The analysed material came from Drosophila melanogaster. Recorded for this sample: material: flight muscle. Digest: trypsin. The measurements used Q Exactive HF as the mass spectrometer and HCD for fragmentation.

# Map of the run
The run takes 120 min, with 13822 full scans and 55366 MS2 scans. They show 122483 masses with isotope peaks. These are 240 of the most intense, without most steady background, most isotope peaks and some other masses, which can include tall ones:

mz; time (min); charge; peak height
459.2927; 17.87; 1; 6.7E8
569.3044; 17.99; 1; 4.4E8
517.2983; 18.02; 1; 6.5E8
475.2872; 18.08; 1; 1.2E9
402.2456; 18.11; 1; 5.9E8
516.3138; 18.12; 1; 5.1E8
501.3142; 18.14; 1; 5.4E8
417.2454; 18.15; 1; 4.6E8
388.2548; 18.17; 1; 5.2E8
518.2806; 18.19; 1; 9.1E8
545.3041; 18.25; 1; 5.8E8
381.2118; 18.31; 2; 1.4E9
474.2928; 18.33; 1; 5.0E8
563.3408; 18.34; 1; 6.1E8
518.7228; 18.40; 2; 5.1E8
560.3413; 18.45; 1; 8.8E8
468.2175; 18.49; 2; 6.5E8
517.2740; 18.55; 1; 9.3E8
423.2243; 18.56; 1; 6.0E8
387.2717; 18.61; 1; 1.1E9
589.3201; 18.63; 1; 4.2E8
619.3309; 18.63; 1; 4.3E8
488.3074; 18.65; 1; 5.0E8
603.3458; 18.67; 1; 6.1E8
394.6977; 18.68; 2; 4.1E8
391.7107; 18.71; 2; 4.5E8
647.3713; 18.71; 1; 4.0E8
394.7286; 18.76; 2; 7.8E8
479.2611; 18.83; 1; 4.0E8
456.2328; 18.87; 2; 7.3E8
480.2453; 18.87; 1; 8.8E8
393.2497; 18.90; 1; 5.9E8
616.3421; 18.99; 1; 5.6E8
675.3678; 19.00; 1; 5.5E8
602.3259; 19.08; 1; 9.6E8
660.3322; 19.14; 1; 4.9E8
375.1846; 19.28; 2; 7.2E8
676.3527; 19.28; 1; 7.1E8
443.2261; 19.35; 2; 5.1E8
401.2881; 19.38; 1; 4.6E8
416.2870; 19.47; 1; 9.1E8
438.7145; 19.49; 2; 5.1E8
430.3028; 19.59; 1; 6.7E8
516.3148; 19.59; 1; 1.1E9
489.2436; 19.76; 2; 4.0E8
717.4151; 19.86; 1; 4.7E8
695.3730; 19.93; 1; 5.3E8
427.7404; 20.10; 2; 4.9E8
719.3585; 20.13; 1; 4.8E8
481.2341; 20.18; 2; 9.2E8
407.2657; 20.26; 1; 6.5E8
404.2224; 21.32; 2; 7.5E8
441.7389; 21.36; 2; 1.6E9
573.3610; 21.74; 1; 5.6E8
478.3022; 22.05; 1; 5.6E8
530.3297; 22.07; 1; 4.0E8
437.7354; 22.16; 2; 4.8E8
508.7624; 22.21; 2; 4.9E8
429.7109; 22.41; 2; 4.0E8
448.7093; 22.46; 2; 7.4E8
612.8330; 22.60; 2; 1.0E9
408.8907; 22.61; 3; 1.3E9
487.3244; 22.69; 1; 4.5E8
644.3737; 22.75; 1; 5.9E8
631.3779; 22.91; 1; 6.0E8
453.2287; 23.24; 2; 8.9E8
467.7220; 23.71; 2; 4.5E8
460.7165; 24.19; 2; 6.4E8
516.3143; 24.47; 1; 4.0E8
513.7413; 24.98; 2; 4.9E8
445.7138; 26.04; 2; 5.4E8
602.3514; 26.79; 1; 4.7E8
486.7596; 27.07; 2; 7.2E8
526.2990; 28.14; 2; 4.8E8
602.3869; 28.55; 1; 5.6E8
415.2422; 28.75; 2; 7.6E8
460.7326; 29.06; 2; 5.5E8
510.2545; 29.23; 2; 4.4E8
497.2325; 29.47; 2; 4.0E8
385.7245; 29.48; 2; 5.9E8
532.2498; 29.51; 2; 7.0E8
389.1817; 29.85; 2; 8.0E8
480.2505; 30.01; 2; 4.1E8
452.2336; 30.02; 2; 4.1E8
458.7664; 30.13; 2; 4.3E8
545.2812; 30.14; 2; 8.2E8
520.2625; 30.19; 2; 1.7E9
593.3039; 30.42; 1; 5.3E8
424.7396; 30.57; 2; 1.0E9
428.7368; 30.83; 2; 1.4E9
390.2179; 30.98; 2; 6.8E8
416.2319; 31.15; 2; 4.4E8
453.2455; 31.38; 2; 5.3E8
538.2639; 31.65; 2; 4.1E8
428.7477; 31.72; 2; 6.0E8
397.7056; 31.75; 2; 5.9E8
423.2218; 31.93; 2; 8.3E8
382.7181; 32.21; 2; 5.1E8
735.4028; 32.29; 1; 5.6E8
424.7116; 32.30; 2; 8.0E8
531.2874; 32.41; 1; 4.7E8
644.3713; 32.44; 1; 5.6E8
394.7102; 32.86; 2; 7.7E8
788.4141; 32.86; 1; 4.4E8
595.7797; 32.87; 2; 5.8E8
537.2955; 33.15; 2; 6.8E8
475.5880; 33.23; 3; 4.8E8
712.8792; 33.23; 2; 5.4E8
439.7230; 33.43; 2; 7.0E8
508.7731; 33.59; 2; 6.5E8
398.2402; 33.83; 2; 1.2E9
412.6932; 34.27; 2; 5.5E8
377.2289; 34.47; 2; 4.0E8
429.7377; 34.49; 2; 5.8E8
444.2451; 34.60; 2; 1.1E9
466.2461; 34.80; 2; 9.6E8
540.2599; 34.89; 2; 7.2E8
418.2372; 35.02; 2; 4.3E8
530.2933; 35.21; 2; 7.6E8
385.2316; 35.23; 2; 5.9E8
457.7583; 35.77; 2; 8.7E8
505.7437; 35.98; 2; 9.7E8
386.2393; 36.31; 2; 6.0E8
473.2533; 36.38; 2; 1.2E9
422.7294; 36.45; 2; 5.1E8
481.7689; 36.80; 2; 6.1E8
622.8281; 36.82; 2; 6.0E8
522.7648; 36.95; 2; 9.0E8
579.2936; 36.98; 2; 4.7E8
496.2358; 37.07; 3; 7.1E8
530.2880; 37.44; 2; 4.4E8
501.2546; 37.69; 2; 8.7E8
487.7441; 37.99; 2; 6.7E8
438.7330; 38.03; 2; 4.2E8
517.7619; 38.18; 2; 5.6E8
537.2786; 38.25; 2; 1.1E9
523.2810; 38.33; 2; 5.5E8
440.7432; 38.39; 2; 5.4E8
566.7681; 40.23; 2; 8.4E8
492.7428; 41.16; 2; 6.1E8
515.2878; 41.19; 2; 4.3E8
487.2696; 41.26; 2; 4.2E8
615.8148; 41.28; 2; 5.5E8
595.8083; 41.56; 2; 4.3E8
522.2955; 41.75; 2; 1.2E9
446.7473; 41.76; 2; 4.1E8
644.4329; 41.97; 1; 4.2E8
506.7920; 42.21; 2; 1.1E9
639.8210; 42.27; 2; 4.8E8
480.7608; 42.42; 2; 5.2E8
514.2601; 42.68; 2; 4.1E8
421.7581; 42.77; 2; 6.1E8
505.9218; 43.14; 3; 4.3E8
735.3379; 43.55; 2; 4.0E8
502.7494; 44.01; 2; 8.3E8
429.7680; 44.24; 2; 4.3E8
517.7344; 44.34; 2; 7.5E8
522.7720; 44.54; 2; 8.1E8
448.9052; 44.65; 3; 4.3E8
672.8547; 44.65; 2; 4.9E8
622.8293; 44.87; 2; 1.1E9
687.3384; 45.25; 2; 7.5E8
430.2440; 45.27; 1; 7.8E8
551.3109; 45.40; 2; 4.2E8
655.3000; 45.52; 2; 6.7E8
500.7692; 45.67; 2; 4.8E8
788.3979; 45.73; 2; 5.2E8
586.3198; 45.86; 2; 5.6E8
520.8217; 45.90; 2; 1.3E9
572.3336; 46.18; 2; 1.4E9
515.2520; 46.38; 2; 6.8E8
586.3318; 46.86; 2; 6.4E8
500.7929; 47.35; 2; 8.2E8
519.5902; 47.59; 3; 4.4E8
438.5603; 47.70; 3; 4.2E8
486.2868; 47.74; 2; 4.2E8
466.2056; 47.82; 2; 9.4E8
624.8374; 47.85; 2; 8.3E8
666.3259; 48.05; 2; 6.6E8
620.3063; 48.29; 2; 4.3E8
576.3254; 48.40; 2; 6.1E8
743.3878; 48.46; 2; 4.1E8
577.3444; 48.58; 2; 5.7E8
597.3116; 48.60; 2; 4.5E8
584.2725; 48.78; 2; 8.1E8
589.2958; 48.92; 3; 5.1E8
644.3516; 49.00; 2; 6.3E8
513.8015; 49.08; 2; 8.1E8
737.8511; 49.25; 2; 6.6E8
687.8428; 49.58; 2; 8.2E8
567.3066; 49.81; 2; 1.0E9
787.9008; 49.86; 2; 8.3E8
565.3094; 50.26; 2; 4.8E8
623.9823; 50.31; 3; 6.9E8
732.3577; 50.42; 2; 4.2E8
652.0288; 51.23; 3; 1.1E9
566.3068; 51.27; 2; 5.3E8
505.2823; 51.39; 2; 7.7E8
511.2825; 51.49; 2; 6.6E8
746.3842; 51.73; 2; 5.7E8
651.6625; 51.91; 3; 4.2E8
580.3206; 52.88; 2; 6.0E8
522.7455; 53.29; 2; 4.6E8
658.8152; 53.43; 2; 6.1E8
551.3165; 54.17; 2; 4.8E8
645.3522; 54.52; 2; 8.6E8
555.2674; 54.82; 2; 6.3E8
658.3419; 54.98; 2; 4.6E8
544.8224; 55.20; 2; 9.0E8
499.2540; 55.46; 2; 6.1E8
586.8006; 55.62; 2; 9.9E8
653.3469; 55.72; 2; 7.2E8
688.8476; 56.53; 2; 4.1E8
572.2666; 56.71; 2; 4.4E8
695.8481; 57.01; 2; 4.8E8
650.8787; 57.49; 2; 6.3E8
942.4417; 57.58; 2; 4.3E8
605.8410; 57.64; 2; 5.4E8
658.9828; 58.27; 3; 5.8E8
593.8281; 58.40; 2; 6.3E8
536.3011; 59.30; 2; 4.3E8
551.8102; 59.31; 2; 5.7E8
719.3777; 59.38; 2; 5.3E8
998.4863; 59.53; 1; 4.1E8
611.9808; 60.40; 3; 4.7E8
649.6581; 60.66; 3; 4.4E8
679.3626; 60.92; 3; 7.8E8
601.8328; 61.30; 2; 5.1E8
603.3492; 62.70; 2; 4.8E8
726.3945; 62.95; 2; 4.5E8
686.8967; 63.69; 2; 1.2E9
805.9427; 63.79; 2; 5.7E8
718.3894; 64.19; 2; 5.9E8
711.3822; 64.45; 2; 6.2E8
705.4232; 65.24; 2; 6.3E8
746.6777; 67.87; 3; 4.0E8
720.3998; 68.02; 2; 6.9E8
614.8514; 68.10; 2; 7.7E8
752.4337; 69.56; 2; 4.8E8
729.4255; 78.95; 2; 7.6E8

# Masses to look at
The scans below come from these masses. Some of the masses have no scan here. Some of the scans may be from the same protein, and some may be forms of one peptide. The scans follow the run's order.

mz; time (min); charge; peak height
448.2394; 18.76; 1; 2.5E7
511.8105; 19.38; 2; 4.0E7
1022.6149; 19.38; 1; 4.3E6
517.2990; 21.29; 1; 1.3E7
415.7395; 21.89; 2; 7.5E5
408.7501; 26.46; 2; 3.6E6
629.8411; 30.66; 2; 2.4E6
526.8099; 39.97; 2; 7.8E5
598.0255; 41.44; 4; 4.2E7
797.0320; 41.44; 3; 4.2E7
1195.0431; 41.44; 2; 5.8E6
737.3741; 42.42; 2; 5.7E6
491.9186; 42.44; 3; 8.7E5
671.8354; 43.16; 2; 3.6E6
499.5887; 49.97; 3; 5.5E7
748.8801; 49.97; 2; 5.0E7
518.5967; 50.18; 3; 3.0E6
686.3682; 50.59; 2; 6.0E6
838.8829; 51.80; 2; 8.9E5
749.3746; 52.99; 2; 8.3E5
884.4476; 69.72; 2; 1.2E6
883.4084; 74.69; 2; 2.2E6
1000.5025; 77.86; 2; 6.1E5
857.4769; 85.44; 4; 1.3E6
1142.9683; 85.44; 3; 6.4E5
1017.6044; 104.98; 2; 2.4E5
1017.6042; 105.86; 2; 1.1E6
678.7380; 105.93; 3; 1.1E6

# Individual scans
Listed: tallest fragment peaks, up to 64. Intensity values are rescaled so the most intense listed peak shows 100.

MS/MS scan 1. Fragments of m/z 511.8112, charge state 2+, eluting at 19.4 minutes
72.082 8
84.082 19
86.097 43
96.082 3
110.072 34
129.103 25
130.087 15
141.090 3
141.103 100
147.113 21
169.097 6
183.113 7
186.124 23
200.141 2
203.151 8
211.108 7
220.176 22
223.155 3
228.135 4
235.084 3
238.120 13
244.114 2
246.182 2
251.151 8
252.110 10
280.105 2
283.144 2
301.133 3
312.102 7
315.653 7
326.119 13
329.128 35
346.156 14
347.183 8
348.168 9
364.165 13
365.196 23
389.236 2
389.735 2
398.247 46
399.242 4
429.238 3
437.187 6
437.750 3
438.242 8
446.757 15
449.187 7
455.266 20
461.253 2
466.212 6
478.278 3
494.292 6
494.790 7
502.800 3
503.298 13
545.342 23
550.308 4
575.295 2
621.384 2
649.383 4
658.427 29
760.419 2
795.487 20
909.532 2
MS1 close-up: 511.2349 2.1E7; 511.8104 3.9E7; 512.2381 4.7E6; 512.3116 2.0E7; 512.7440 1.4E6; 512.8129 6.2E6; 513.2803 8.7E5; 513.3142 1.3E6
Assigned peaks:
y1 147.113
y4 545.342
y5 658.427
y6 795.487
y6 2+ 398.247
b2 228.135
b3 365.196
b4 478.278
y1-H2O 129.103
y1-NH3 130.087
y6-NH3 2+ 389.735
b2-NH3 211.108
b3-H2O 347.183
b3-NH3 348.168
b4-NH3 461.253
a2 200.141
parent-NH3 2+ 503.298
internal LH-CO 223.155
internal LH 251.151
Imm-K-NH3 84.082
Imm-L/I 86.097
Imm-H 110.072
Sequence: NLHIRELK
Estimated confidence: 0.99
Could also be: n/a
Protein: non-specific serine/threonine protein kinase (Tlk, B7Z126)

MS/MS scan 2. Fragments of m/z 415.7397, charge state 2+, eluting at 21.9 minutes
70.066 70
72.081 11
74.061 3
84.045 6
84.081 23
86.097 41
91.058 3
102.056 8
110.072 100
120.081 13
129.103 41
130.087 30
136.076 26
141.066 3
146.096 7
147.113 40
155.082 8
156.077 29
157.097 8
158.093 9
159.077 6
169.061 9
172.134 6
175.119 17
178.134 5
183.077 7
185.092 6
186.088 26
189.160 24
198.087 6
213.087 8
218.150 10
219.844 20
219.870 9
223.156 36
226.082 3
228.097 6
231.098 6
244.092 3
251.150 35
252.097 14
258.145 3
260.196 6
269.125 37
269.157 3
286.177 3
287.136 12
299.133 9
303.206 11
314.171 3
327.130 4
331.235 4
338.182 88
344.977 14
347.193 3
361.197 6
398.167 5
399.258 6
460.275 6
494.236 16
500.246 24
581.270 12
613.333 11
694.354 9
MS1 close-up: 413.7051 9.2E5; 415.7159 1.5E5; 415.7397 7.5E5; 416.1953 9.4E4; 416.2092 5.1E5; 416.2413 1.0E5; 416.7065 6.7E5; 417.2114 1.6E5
Assigned peaks:
y1 147.113
y3 303.206
b2 159.077
b4 287.136
y1-H2O 129.103
y1-NH3 130.087
y3-NH3 286.177
y4-NH3 399.258
b2-H2O 141.066
b3-H2O 198.087
b4-H2O 269.125
b5-NH3 398.167
a1 74.061
internal GGA 186.088
Imm-V 72.081
Imm-Q-NH3 84.045
Imm-K-NH3 84.081
Imm-L/I 86.097
Sequence: TGGAQLVGK
Estimated confidence: 0.45
Could also be: other (prob. 0.55)
Protein: Cullin homolog 1 (Cul1, Q24311), if the peptide is right

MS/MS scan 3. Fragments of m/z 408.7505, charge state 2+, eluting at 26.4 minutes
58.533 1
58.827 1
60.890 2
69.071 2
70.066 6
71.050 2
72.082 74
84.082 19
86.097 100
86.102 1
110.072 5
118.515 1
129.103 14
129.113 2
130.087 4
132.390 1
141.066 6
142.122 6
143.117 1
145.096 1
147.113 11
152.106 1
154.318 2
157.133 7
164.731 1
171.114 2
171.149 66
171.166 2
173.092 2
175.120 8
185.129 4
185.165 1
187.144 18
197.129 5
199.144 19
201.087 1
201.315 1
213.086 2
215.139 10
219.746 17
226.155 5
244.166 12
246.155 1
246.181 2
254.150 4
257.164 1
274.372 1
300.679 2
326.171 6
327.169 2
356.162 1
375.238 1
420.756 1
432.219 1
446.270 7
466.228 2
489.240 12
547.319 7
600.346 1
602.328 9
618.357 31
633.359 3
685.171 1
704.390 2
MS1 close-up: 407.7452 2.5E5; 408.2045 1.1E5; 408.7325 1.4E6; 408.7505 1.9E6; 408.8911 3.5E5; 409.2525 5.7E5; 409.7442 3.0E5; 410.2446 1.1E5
Assigned peaks:
y1 175.120
y3 375.238
y4 446.270
y5 547.319
y6 618.357
b2 199.144
y2-NH3 257.164
y6-H2O 600.346
y6-H2O 2+ 300.679
a2 171.149
Imm-V 72.082
Imm-R 129.113
Sequence: VVATATVR
Estimated confidence: 0.98
Could also be: n/a
Protein: Iron-sulfur cluster assembly 1 homolog, mitochondrial (MagR, Q8T3X9)

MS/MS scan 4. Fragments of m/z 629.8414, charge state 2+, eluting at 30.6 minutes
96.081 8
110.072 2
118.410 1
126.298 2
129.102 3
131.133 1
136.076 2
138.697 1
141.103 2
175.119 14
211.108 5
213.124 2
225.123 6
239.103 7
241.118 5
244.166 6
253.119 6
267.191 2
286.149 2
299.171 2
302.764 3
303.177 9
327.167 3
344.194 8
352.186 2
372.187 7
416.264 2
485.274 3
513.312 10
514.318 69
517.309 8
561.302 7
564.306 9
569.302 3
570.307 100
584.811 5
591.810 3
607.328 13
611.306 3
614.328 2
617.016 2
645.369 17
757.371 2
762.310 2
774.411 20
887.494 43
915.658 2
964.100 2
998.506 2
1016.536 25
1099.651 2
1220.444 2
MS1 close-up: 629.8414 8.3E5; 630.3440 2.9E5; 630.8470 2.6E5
Assigned peaks:
y1 175.119
y3 517.309
y4 645.369
y6 887.494
y7 1016.536
b3 372.187
b5 614.328
y7-H2O 998.506
y8-NH3 2+ 564.306
a3 344.194
Sequence: NKEELQWRR
Estimated confidence: 0.20
Could also be: NKELEQWRR (prob. 0.10); other (prob. 0.70)
The peaks leave doubt about the order of one residue pair.
Protein: RH63657p (Dmel\CG14868, Q9VF72), if the peptide is right

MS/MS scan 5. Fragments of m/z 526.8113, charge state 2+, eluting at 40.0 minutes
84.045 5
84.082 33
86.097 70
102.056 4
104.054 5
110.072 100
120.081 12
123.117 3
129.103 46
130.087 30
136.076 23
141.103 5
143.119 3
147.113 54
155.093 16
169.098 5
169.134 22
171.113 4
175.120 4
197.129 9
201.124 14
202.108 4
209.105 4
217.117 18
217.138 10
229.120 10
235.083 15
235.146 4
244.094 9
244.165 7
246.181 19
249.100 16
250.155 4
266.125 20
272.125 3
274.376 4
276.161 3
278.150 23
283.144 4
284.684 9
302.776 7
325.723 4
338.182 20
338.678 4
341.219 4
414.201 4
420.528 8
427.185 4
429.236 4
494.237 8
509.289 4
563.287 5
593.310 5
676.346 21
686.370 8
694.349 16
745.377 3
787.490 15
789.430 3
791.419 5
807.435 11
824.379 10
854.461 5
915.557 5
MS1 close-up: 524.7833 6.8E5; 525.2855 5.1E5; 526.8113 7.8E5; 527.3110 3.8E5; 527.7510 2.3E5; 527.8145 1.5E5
Assigned peaks:
y1 147.113
y2 246.181
y7 787.490
y8 915.557
b2 266.125
b4 494.237
b5 593.310
b6 694.349
b7 807.435
y1-H2O 129.103
y1-NH3 130.087
b2-NH3 249.100
b6-H2O 676.346
b6-H2O 2+ 338.678
b7-H2O 789.430
internal VT 201.124
internal LD 229.120
internal LDVT 429.236
Imm-Q-NH3 84.045
Imm-K-NH3 84.082
Imm-L/I 86.097
Imm-H 110.072
Sequence: HQLDVTLVK
Estimated confidence: 0.99
Could also be: n/a
Protein: High affinity cAMP-specific and IBMX-insensitive 3',5'-cyclic phosphodiesterase 8 (Pde8, Q6NNF2)

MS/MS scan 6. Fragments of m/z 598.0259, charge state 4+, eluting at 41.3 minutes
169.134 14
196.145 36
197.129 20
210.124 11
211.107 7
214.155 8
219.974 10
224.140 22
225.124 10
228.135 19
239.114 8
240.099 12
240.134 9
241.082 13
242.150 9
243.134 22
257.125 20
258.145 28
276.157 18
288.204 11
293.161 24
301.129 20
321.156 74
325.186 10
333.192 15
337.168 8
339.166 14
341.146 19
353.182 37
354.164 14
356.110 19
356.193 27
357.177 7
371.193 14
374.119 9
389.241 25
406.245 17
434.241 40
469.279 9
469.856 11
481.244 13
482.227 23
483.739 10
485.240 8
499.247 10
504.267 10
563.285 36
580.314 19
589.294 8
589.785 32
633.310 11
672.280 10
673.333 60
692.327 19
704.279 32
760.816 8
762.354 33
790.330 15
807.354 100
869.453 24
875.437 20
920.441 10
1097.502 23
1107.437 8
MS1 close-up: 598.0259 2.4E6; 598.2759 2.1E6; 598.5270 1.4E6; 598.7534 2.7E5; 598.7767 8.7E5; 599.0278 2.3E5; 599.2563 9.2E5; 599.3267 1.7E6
Assigned peaks:
y2 333.192
y6 673.333
y6 2+ 337.168
y8 869.453
b2 301.129
b13 2+ 704.279
b13 3+ 469.856
b14 2+ 760.816
Sequence: YHGGHGPHSTM(ox)NDLPVPAGDWK
Estimated confidence: 0.60
Could also be: other (prob. 0.40)
Protein: RH19679p (COX7B, Q9VVG5), if the peptide is right

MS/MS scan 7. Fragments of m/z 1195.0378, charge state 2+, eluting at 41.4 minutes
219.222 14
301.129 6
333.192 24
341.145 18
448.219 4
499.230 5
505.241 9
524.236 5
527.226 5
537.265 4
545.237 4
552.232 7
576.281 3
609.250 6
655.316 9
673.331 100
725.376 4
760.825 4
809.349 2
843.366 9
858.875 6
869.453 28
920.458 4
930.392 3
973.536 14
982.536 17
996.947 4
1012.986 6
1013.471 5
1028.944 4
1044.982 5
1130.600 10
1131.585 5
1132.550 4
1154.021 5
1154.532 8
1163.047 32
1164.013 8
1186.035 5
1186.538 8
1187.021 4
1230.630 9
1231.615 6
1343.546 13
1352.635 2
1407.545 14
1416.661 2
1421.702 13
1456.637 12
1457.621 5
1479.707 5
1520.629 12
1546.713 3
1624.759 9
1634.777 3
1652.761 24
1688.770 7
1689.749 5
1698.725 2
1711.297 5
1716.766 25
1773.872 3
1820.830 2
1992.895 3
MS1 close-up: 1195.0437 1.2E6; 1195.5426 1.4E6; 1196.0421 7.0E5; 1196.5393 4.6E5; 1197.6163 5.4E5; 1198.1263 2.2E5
Assigned peaks:
y2 333.192
y3 448.219
y4 505.241
y5 576.281
y6 673.331
y8 869.453
y9 982.536
y14 1546.713
y20 2+ 1044.982
b2 301.129
b5 552.232
b6 609.250
b8 843.366
b9 930.392
b13 1407.545
b14 1520.629
b14 2+ 760.825
b15 2+ 809.349
b16 1716.766
b16 2+ 858.875
b20 2+ 1028.944
y6-H2O 655.316
y17-NH3 1820.830
y20-CH4SO 2+ 1012.986
b13-CH4SO 1343.546
b14-CH4SO 1456.637
b16-CH4SO 1652.761
b16-H2O 1698.725
b20-CH4SO 1992.895
a5 524.236
a16 1688.770
parent-CH4SO 2+ 1163.047
parent-H2O 2+ 1186.035
parent-NH3 2+ 1186.538
internal PAGD 341.145
internal PAGDW 527.226
internal PVPAGD 537.265
Sequence: YHGGHGPHSTM(ox)NDLPVPAGDWK
Estimated confidence: 0.99
Could also be: n/a
Protein: RH19679p (COX7B, Q9VVG5)

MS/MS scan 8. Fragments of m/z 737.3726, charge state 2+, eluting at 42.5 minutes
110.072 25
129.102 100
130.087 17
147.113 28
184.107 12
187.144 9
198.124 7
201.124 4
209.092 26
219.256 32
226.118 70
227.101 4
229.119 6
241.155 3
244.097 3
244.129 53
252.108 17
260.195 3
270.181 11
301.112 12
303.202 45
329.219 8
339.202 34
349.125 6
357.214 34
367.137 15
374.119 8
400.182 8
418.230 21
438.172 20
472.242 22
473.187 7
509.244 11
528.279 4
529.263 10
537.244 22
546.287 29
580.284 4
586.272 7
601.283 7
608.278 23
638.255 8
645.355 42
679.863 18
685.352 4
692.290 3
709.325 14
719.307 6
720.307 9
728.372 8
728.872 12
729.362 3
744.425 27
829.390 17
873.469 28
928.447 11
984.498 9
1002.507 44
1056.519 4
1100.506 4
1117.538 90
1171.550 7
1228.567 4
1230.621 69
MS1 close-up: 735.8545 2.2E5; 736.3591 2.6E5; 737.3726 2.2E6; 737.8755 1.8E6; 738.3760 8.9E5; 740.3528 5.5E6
Assigned peaks:
y1 147.113
y3 303.202
y4 418.230
y5 546.287
y6 645.355
y7 744.425
y8 873.469
y9 1002.507
y10 1117.538
y11 1230.621
y12 2+ 679.863
b2 244.129
b3 357.214
b4 472.242
b5 601.283
b7 829.390
b9 1056.519
b10 1171.550
b10 2+ 586.272
b11 1228.567
y1-H2O 129.102
y1-NH3 130.087
y5-H2O 528.279
y5-NH3 529.263
y9-H2O 984.498
y10-NH3 1100.506
b2-H2O 226.118
b2-NH3 227.101
b3-H2O 339.202
a3 329.219
parent-H2O 2+ 728.372
internal LD-CO 201.124
internal LD 229.119
internal QDG 301.112
internal DEE 374.119
internal VQDG 400.182
internal DEEV 473.187
parent-H2O 2+ isotope 728.872
Sequence: DKLDEEVVQDGVK
Estimated confidence: 0.99
Could also be: n/a
Protein: Iron-sulfur cluster assembly 1 homolog, mitochondrial (MagR, Q8T3X9)

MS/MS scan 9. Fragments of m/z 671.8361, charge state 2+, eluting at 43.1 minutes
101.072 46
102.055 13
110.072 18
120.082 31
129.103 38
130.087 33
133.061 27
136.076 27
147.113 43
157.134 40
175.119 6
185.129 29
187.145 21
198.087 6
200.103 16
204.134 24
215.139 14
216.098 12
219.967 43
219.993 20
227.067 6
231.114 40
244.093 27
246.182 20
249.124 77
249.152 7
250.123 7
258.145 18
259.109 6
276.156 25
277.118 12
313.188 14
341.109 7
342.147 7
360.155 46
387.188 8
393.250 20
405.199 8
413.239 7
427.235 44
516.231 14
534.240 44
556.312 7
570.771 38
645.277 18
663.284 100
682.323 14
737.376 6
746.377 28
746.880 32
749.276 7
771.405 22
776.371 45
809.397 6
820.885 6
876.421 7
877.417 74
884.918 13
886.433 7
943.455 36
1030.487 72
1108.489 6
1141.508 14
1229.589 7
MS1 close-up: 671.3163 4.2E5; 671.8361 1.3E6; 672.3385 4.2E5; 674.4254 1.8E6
Assigned peaks:
y1 147.113
y2 246.182
y3 393.250
y4 556.312
y6 771.405
y7 886.433
y8 943.455
y9 1030.487
y11 1229.589
b2 185.129
b3 313.188
y1-H2O 129.103
y1-NH3 130.087
y10-H2O 2+ 570.771
a2 157.134
Imm-Q 101.072
Imm-F 120.082
Imm-Y 136.076
Sequence: IAQSGDTNYFVK
Estimated confidence: 0.99
Could also be: n/a
Protein: LD23856p (FBgn 33734, Q7K4T8)

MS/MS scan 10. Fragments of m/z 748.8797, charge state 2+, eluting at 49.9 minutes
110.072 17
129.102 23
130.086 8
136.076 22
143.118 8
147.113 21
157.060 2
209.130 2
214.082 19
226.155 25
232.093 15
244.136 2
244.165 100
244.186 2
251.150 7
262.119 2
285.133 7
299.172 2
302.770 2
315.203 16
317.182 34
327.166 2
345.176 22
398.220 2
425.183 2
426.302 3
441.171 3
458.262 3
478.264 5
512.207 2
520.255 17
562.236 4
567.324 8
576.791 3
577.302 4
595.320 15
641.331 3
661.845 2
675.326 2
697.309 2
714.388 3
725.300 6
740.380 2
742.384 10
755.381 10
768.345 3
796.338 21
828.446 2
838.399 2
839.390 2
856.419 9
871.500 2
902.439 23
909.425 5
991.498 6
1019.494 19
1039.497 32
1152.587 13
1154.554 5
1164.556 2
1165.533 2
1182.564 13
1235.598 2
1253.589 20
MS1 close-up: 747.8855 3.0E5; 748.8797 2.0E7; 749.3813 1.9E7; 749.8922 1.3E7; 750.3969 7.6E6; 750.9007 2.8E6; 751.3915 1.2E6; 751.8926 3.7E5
Assigned peaks:
y1 147.113
y2 244.165
y3 315.203
y4 478.264
y5 641.331
y6 755.381
y7 902.439
y8 1039.497
y8 2+ 520.255
y9 1152.587
y9 2+ 576.791
y11 2+ 661.845
b3 232.093
b4 345.176
b5 458.262
b6 595.320
b7 742.384
b8 856.419
b9 1019.494
b10 1182.564
b11 1253.589
y1-H2O 129.102
y1-NH3 130.086
y2-H2O 226.155
b2-H2O 157.060
b3-H2O 214.082
b4-H2O 327.166
b6-H2O 577.302
b8-NH3 839.390
b10-H2O 1164.556
b10-NH3 1165.533
b11-H2O 1235.598
a4 317.182
a6 567.324
a7 714.388
a9 991.498
a10 1154.554
parent-NH3 2+ 740.380
internal IH 251.150
internal FN 262.119
internal HF 285.133
internal IHF 398.220
internal FNY 425.183
Imm-H 110.072
Imm-Y 136.076
Sequence: SSGIIHFNYYAPK
Estimated confidence: 0.99
Could also be: n/a
Protein: RH19679p (COX7B, Q9VVG5)

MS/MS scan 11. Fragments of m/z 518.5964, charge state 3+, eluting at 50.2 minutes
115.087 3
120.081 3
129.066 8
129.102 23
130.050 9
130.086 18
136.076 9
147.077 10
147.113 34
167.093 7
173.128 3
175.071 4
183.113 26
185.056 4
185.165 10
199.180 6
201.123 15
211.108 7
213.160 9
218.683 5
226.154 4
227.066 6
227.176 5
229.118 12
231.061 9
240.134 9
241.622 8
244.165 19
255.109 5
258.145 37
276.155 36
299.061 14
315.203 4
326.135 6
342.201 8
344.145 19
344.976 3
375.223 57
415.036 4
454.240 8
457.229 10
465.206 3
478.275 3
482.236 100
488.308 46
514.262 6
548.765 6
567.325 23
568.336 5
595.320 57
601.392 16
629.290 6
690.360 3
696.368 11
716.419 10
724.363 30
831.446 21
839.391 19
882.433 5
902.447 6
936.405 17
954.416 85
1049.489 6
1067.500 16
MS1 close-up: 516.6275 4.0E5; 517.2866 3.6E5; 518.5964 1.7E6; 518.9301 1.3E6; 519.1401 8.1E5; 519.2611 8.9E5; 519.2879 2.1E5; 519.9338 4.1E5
Assigned peaks:
y1 147.113
y2 244.165
y3 315.203
y7 902.447
y8 2+ 548.765
y11 2+ 690.360
b2 175.071
b8 2+ 457.229
y1-H2O 129.102
y1-NH3 130.086
y2-H2O 226.154
a2 147.077
Imm-F 120.081
Imm-Y 136.076
Sequence: SSGIIH(cam)FNYYAPK
Estimated confidence: 0.40
Could also be: other (prob. 0.60)
Protein: RH19679p (COX7B, Q9VVG5), if the peptide is right

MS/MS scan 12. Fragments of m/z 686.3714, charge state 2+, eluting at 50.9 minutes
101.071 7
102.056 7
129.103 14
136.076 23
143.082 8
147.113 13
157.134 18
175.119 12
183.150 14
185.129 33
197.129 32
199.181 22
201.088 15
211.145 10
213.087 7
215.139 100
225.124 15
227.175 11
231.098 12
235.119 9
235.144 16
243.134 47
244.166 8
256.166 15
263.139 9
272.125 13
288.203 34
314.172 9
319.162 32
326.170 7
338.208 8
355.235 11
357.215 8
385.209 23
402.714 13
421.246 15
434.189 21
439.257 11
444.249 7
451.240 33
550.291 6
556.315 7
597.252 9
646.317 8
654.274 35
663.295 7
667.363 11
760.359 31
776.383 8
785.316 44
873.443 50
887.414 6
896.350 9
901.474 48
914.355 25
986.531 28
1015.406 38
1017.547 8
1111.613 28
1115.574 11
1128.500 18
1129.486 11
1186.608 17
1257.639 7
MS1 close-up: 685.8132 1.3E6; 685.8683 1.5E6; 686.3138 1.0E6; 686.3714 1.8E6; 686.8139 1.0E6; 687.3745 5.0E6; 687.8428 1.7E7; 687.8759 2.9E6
Assigned peaks:
y1 175.119
y2 288.203
y5 646.317
y6 760.359
y7 873.443
y8 986.531
y9 1115.574
y10 1186.608
y11 1257.639
b2 185.129
b3 256.166
b4 385.209
a2 157.134
a4 357.215
internal AAE 272.125
internal AEI 314.172
Imm-E 102.056
Sequence: IAAEILNNEDLR at M+1
Estimated confidence: 0.90
Could also be: n/a
Protein: Aspartate aminotransferase (Got2-RA, H5V866)
Probable second peptide in the scan: ELLTEMGYDGDK [z=2] - y1 147.113, b2 243.134, y3 319.162, y4 434.189, y5 597.252, y6 654.274, y7 785.316, y8 914.355, y9 1015.406

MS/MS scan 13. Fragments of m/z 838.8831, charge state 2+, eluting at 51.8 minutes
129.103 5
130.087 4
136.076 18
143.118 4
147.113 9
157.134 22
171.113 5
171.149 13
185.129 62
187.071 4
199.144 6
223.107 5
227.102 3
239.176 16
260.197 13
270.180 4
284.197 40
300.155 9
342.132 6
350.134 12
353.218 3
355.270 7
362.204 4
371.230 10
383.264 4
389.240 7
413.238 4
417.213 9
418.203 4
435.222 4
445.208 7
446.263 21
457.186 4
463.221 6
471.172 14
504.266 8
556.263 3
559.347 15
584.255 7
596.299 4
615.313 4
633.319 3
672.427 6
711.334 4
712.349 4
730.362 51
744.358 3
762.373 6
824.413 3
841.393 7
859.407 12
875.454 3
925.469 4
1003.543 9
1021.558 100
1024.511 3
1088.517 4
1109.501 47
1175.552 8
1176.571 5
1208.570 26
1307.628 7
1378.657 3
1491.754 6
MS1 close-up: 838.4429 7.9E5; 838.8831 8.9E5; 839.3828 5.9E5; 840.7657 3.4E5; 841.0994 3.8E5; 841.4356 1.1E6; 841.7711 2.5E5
Assigned peaks:
y1 147.113
y3 362.204
y5 596.299
y6 711.334
y7 824.413
y8 925.469
y9 1088.517
y10 1175.552
y13 2+ 730.362
y1-H2O 129.103
y1-NH3 130.087
Imm-Y 136.076
Sequence: GC(cam)NGLSYTLDYASQK
Estimated confidence: 0.99
Could also be: n/a
Protein: Iron-sulfur cluster assembly 1 homolog, mitochondrial (MagR, Q8T3X9)

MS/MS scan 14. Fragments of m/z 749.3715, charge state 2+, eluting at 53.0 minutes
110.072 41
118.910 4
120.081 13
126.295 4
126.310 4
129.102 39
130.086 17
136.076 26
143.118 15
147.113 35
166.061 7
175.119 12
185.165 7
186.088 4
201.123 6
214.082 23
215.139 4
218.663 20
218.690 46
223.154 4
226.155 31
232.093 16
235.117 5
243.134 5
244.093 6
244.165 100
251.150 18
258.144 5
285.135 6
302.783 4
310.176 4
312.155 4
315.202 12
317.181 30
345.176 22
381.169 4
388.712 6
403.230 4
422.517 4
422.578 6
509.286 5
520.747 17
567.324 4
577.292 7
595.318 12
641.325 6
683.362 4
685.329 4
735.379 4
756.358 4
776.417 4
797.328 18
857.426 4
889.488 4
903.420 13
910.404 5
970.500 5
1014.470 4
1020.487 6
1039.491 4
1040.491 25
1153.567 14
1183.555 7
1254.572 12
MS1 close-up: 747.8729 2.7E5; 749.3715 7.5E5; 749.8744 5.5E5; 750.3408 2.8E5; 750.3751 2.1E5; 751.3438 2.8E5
Relative to scan 10, the neutral mass is about 0.98 Da heavier. Shared peaks include that scan's b3, b4, b6, y1, y2, y3 and y5. Shifted by that mass: scan 10's b9 to 1020.487, b10 to 1183.555, b11 to 1254.572, y6 to 756.358, y7 to 903.420.
Assigned peaks:
y1 147.113
y2 244.165
y3 315.202
y5 641.325
y6 756.358
y7 903.420
y8 1040.491
y8 2+ 520.747
y9 1153.567
y9 2+ 577.292
b3 232.093
b4 345.176
b6 595.318
b8 857.426
b9 1020.487
b10 1183.555
b11 1254.572
y1-H2O 129.102
y1-NH3 130.086
y2-H2O 226.155
b3-H2O 214.082
a4 317.181
a6 567.324
internal IH-CO 223.154
internal IH 251.150
internal SGI 258.144
internal HF 285.135
Imm-H 110.072
Imm-F 120.081
Imm-Y 136.076
Sequence: SSGIIHFN(deam)YYAPK
Estimated confidence: 0.99
Could also be: n/a
Protein: RH19679p (COX7B, Q9VVG5)

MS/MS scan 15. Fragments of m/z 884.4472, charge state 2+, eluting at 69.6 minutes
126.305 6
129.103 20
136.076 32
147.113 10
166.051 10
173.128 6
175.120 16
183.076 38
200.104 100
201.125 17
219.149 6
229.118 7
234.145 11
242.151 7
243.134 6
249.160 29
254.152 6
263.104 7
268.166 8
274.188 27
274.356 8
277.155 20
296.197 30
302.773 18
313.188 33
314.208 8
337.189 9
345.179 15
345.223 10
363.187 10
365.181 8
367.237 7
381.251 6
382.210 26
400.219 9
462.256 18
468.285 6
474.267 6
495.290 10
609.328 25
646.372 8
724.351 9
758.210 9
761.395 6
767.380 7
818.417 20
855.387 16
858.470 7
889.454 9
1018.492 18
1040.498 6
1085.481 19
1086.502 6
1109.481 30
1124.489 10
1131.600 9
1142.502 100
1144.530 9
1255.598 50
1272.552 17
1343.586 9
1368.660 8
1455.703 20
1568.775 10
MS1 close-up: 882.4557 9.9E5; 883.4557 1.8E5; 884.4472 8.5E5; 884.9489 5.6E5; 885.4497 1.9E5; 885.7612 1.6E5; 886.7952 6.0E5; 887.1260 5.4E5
Assigned peaks:
y1 147.113
y2 234.145
y3 363.187
y4 462.256
y5 609.328
y6 724.351
y7 855.387
y9 1085.481
y10 1142.502
y11 1255.598
y12 1368.660
y13 1455.703
y14 1568.775
b2 200.104
b3 313.188
b4 400.219
y1-H2O 129.103
y3-H2O 345.179
y10-H2O 1124.489
b2-NH3 183.076
b4-H2O 382.210
b5-H2O 495.290
internal LS-CO 173.128
internal LS 201.125
internal VE 229.118
internal QL 242.151
internal DF 263.104
internal LSL-H2O 296.197
internal LSL 314.208
Sequence: AQLSLLGTEMDFVESK
Estimated confidence: 0.99
Could also be: n/a
Protein: Iron-sulfur cluster assembly 1 homolog, mitochondrial (MagR, Q8T3X9)

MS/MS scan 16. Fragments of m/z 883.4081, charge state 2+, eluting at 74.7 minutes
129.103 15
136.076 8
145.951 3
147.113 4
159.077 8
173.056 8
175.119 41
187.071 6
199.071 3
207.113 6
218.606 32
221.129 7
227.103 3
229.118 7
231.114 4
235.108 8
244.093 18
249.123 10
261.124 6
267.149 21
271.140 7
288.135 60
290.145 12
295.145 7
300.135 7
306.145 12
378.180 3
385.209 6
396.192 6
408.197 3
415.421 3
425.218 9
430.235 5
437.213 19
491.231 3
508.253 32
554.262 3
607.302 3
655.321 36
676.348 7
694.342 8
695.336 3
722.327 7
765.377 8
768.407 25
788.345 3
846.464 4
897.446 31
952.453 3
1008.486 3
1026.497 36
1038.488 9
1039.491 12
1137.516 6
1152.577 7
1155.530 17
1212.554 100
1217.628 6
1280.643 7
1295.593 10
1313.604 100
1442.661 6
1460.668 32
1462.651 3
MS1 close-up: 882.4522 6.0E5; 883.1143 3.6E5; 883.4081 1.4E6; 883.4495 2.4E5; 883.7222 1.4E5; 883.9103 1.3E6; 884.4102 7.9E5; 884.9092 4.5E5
Assigned peaks:
y1 175.119
y2 290.145
y3 437.213
y4 508.253
y5 655.321
y6 768.407
y7 897.446
y8 1026.497
y9 1155.530
y10 1212.554
y11 1313.604
y12 1460.668
b2 159.077
b3 306.145
b5 554.262
y4-NH3 491.231
y8-H2O 1008.486
y9-H2O 1137.516
y11-H2O 1295.593
y12-H2O 1442.661
b3-H2O 288.135
internal GE 187.071
internal SF-CO 207.113
internal FT-CO 221.129
internal FT-H2O 231.114
internal SF 235.108
internal FT 249.123
internal FF-CO 267.149
internal FF 295.145
internal FFT-H2O 378.180
internal FFT 396.192
Sequence: ASFFTGEEELFAFDR
Estimated confidence: 0.99
Could also be: n/a
Protein: LD23856p (FBgn 33734, Q7K4T8)
Probable second peptide in the scan: LDVGVQLSWASGTSNTK [z=2] - y1 147.113, b2 229.118, b4 385.209, y6 607.302, y7 694.342, y8 765.377, y10 1038.488

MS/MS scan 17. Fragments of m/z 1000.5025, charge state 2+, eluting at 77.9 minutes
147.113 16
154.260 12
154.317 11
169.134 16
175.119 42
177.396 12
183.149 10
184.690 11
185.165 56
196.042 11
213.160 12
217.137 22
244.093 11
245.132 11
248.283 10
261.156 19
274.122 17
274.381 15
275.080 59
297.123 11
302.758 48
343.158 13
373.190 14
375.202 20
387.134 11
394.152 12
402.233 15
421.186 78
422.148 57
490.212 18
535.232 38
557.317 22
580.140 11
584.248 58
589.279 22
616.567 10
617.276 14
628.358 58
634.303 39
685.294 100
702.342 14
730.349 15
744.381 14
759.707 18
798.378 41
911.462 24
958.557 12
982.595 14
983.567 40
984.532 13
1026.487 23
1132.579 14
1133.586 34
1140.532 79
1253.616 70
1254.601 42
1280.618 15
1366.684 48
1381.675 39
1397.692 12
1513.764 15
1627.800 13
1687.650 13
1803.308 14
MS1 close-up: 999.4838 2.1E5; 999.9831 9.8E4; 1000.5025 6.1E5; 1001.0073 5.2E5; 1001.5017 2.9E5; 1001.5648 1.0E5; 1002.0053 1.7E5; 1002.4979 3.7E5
Assigned peaks:
y1 147.113
y2 261.156
y3 421.186
y4 584.248
y5 685.294
y6 798.378
y7 911.462
y8 1026.487
y9 1140.532
y10 1253.616
y11 1366.684
y12 1513.764
y13 1627.800
b2 213.160
b3 373.190
b5 634.303
b5-NH3 617.276
b6-NH3 730.349
a2 185.165
internal IC(cam) 274.122
internal C(cam)N 275.080
internal IND 343.158
internal NFL 375.202
internal C(cam)NF 422.148
internal IC(cam)NF 535.232
Sequence: VIC(cam)NFLINDLLTYC(cam)NK
Estimated confidence: 0.99
Could also be: n/a
Protein: Glutamyl-tRNA(Gln) amidotransferase subunit B, mitochondrial (GatB, Q9VCD0)

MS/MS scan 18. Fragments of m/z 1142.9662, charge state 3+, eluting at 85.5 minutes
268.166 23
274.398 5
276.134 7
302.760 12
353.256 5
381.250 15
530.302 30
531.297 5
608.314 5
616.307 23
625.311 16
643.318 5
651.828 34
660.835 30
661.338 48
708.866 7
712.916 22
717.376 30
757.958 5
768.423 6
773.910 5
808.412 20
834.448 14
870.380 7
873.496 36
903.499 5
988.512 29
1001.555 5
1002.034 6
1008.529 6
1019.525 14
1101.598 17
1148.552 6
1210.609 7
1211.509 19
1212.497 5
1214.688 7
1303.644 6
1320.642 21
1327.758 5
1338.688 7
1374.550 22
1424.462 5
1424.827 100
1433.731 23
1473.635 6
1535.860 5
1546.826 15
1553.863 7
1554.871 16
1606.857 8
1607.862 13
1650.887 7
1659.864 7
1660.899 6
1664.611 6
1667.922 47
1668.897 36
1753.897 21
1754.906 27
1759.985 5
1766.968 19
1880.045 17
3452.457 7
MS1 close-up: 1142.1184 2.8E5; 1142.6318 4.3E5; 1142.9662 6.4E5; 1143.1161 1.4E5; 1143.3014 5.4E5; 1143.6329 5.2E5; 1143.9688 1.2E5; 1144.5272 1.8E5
Assigned peaks:
y7 873.496
y8 988.512
y9 1101.598
y10 1214.688
y11 1327.758
y12 1424.827
y12 2+ 712.916
y13 1553.863
y14 1667.922
y15 1766.968
y16 1880.045
b7 834.448
b9 1019.525
b10 1148.552
b11 2+ 625.311
b12 1320.642
b12 2+ 660.835
b13 1433.731
b13 2+ 717.376
b14 1546.826
b14 2+ 773.910
y13-H2O 1535.860
y13-H2O 2+ 768.423
y14-NH3 1650.887
b11-H2O 2+ 616.307
b12-NH3 1303.644
b12-H2O 2+ 651.828
b13-NH3 2+ 708.866
b12 2+ isotope 661.338
y13 isotope 1554.871
Sequence: LVEQHNLNAETAIILVNEPILLDHFLSITR at M+1
Estimated confidence: 0.98
Could also be: n/a
Protein: Glutamyl-tRNA(Gln) amidotransferase subunit B, mitochondrial (GatB, Q9VCD0)

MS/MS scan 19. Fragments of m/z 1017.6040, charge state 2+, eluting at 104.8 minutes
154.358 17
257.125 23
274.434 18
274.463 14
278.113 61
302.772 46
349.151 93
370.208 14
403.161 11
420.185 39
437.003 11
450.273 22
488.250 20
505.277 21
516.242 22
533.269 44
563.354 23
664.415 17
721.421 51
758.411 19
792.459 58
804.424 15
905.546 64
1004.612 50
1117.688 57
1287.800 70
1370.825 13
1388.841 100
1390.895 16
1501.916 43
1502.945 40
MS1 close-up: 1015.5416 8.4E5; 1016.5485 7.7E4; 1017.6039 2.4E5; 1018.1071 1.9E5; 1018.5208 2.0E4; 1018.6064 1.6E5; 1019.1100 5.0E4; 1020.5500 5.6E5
Assigned peaks:
y4 450.273
y5 563.354
y6 664.415
y7 721.421
y8 792.459
y9 905.546
y10 1004.612
y11 1117.688
y13 1287.800
y14 1388.841
y15 1501.916
b2 278.113
b3 349.151
b4 420.185
b5 533.269
b8 804.424
b14 1370.825
b4-NH3 403.161
b5-NH3 516.242
a5 505.277
internal NAA 257.125
internal NAAL 370.208
Sequence: YNAALITGILVLAGTIGFVK
Estimated confidence: 0.99
Could also be: n/a
Protein: RH19679p (COX7B, Q9VVG5)

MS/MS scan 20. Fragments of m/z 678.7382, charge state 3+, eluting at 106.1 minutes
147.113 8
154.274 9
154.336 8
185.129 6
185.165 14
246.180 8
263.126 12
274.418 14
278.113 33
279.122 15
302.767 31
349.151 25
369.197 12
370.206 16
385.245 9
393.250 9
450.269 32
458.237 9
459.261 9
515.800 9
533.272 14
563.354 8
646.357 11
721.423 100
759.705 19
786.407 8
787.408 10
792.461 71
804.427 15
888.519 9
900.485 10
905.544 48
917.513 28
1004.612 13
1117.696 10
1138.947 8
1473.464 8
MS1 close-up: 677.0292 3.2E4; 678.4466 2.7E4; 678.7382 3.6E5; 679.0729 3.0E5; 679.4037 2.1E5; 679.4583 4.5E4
Same neutral mass as scan 19, in a different charge state. Recurring here: scan 19's b8, y4, y5, y7, y8, y9, y10 and y11.
Assigned peaks:
y1 147.113
y2 246.180
y3 393.250
y4 450.269
y5 563.354
y7 721.423
y8 792.461
y9 905.544
y10 1004.612
y11 1117.696
b2 278.113
b3 349.151
b5 533.272
b6 646.357
b8 804.427
b9 917.513
y9-NH3 888.519
b8-H2O 786.407
b9-NH3 900.485
internal AL 185.129
internal NAAL 370.206
internal LITG 385.245
Sequence: YNAALITGILVLAGTIGFVK
Estimated confidence: 0.99
Could also be: n/a
Protein: RH19679p (COX7B, Q9VVG5)

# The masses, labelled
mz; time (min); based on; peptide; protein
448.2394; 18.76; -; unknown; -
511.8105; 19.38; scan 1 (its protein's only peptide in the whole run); NLHIRELK; Tlk (rests on one peptide)
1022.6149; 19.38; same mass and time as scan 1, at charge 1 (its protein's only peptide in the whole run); NLHIRELK; Tlk (rests on one peptide)
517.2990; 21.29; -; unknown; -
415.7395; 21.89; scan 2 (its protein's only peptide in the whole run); TGGAQLVGK (only a guess); Cul1, if the peptide is right (rests on one peptide)
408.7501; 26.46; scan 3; VVATATVR; MagR
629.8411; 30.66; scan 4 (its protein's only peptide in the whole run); NKEELQWRR (only a guess); RH63657p (Q9VF72), if the peptide is right (rests on one peptide)
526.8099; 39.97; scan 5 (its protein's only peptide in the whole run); HQLDVTLVK; Pde8 (rests on one peptide)
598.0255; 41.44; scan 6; YHGGHGPHSTM(ox)NDLPVPAGDWK (uncertain); COX7B, if the peptide is right
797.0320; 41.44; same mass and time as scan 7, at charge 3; YHGGHGPHSTM(ox)NDLPVPAGDWK; COX7B
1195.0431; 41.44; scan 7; YHGGHGPHSTM(ox)NDLPVPAGDWK; COX7B
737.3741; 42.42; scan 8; DKLDEEVVQDGVK; MagR
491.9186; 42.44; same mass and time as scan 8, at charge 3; DKLDEEVVQDGVK; MagR
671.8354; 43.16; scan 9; IAQSGDTNYFVK; LD23856p (Q7K4T8)
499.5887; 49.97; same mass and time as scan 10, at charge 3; SSGIIHFNYYAPK; COX7B
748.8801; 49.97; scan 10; SSGIIHFNYYAPK; COX7B
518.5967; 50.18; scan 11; SSGIIH(cam)FNYYAPK (only a guess); COX7B, if the peptide is right
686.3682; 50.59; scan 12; IAAEILNNEDLR at M+1; Got2-RA
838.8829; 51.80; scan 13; GC(cam)NGLSYTLDYASQK; MagR
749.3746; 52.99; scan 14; SSGIIHFN(deam)YYAPK; COX7B
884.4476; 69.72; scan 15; AQLSLLGTEMDFVESK; MagR
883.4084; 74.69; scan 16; ASFFTGEEELFAFDR; LD23856p (Q7K4T8)
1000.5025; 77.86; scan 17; VIC(cam)NFLINDLLTYC(cam)NK; GatB
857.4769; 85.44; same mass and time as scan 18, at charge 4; LVEQHNLNAETAIILVNEPILLDHFLSITR at M+1; GatB
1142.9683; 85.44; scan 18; LVEQHNLNAETAIILVNEPILLDHFLSITR at M+1; GatB
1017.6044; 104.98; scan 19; YNAALITGILVLAGTIGFVK; COX7B
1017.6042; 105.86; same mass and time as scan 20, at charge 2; YNAALITGILVLAGTIGFVK; COX7B
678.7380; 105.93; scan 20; YNAALITGILVLAGTIGFVK; COX7B

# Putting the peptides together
- Scans 3, 8, 13 and 15: 4 peptides of Iron-sulfur cluster assembly 1 homolog, mitochondrial (MagR, Q8T3X9). These scans cover residues 5-12, 57-84 and 91-106 of its 130 residues.
- Scans 7, 10, 14, 19 and 20: 3 peptides of RH19679p (COX7B, Q9VVG5). These scans cover residues 24-45 and 55-87 of its 90 residues. Scans 6 and 11 may belong here too.
- Scans 9 and 16: 2 peptides of LD23856p (FBgn 33734, Q7K4T8). These scans cover residues 267-278 and 423-437 of its 458 residues.
- Scans 17 and 18: 2 peptides of Glutamyl-tRNA(Gln) amidotransferase subunit B, mitochondrial (GatB, Q9VCD0). These scans cover residues 339-368 and 377-392 of its 516 residues.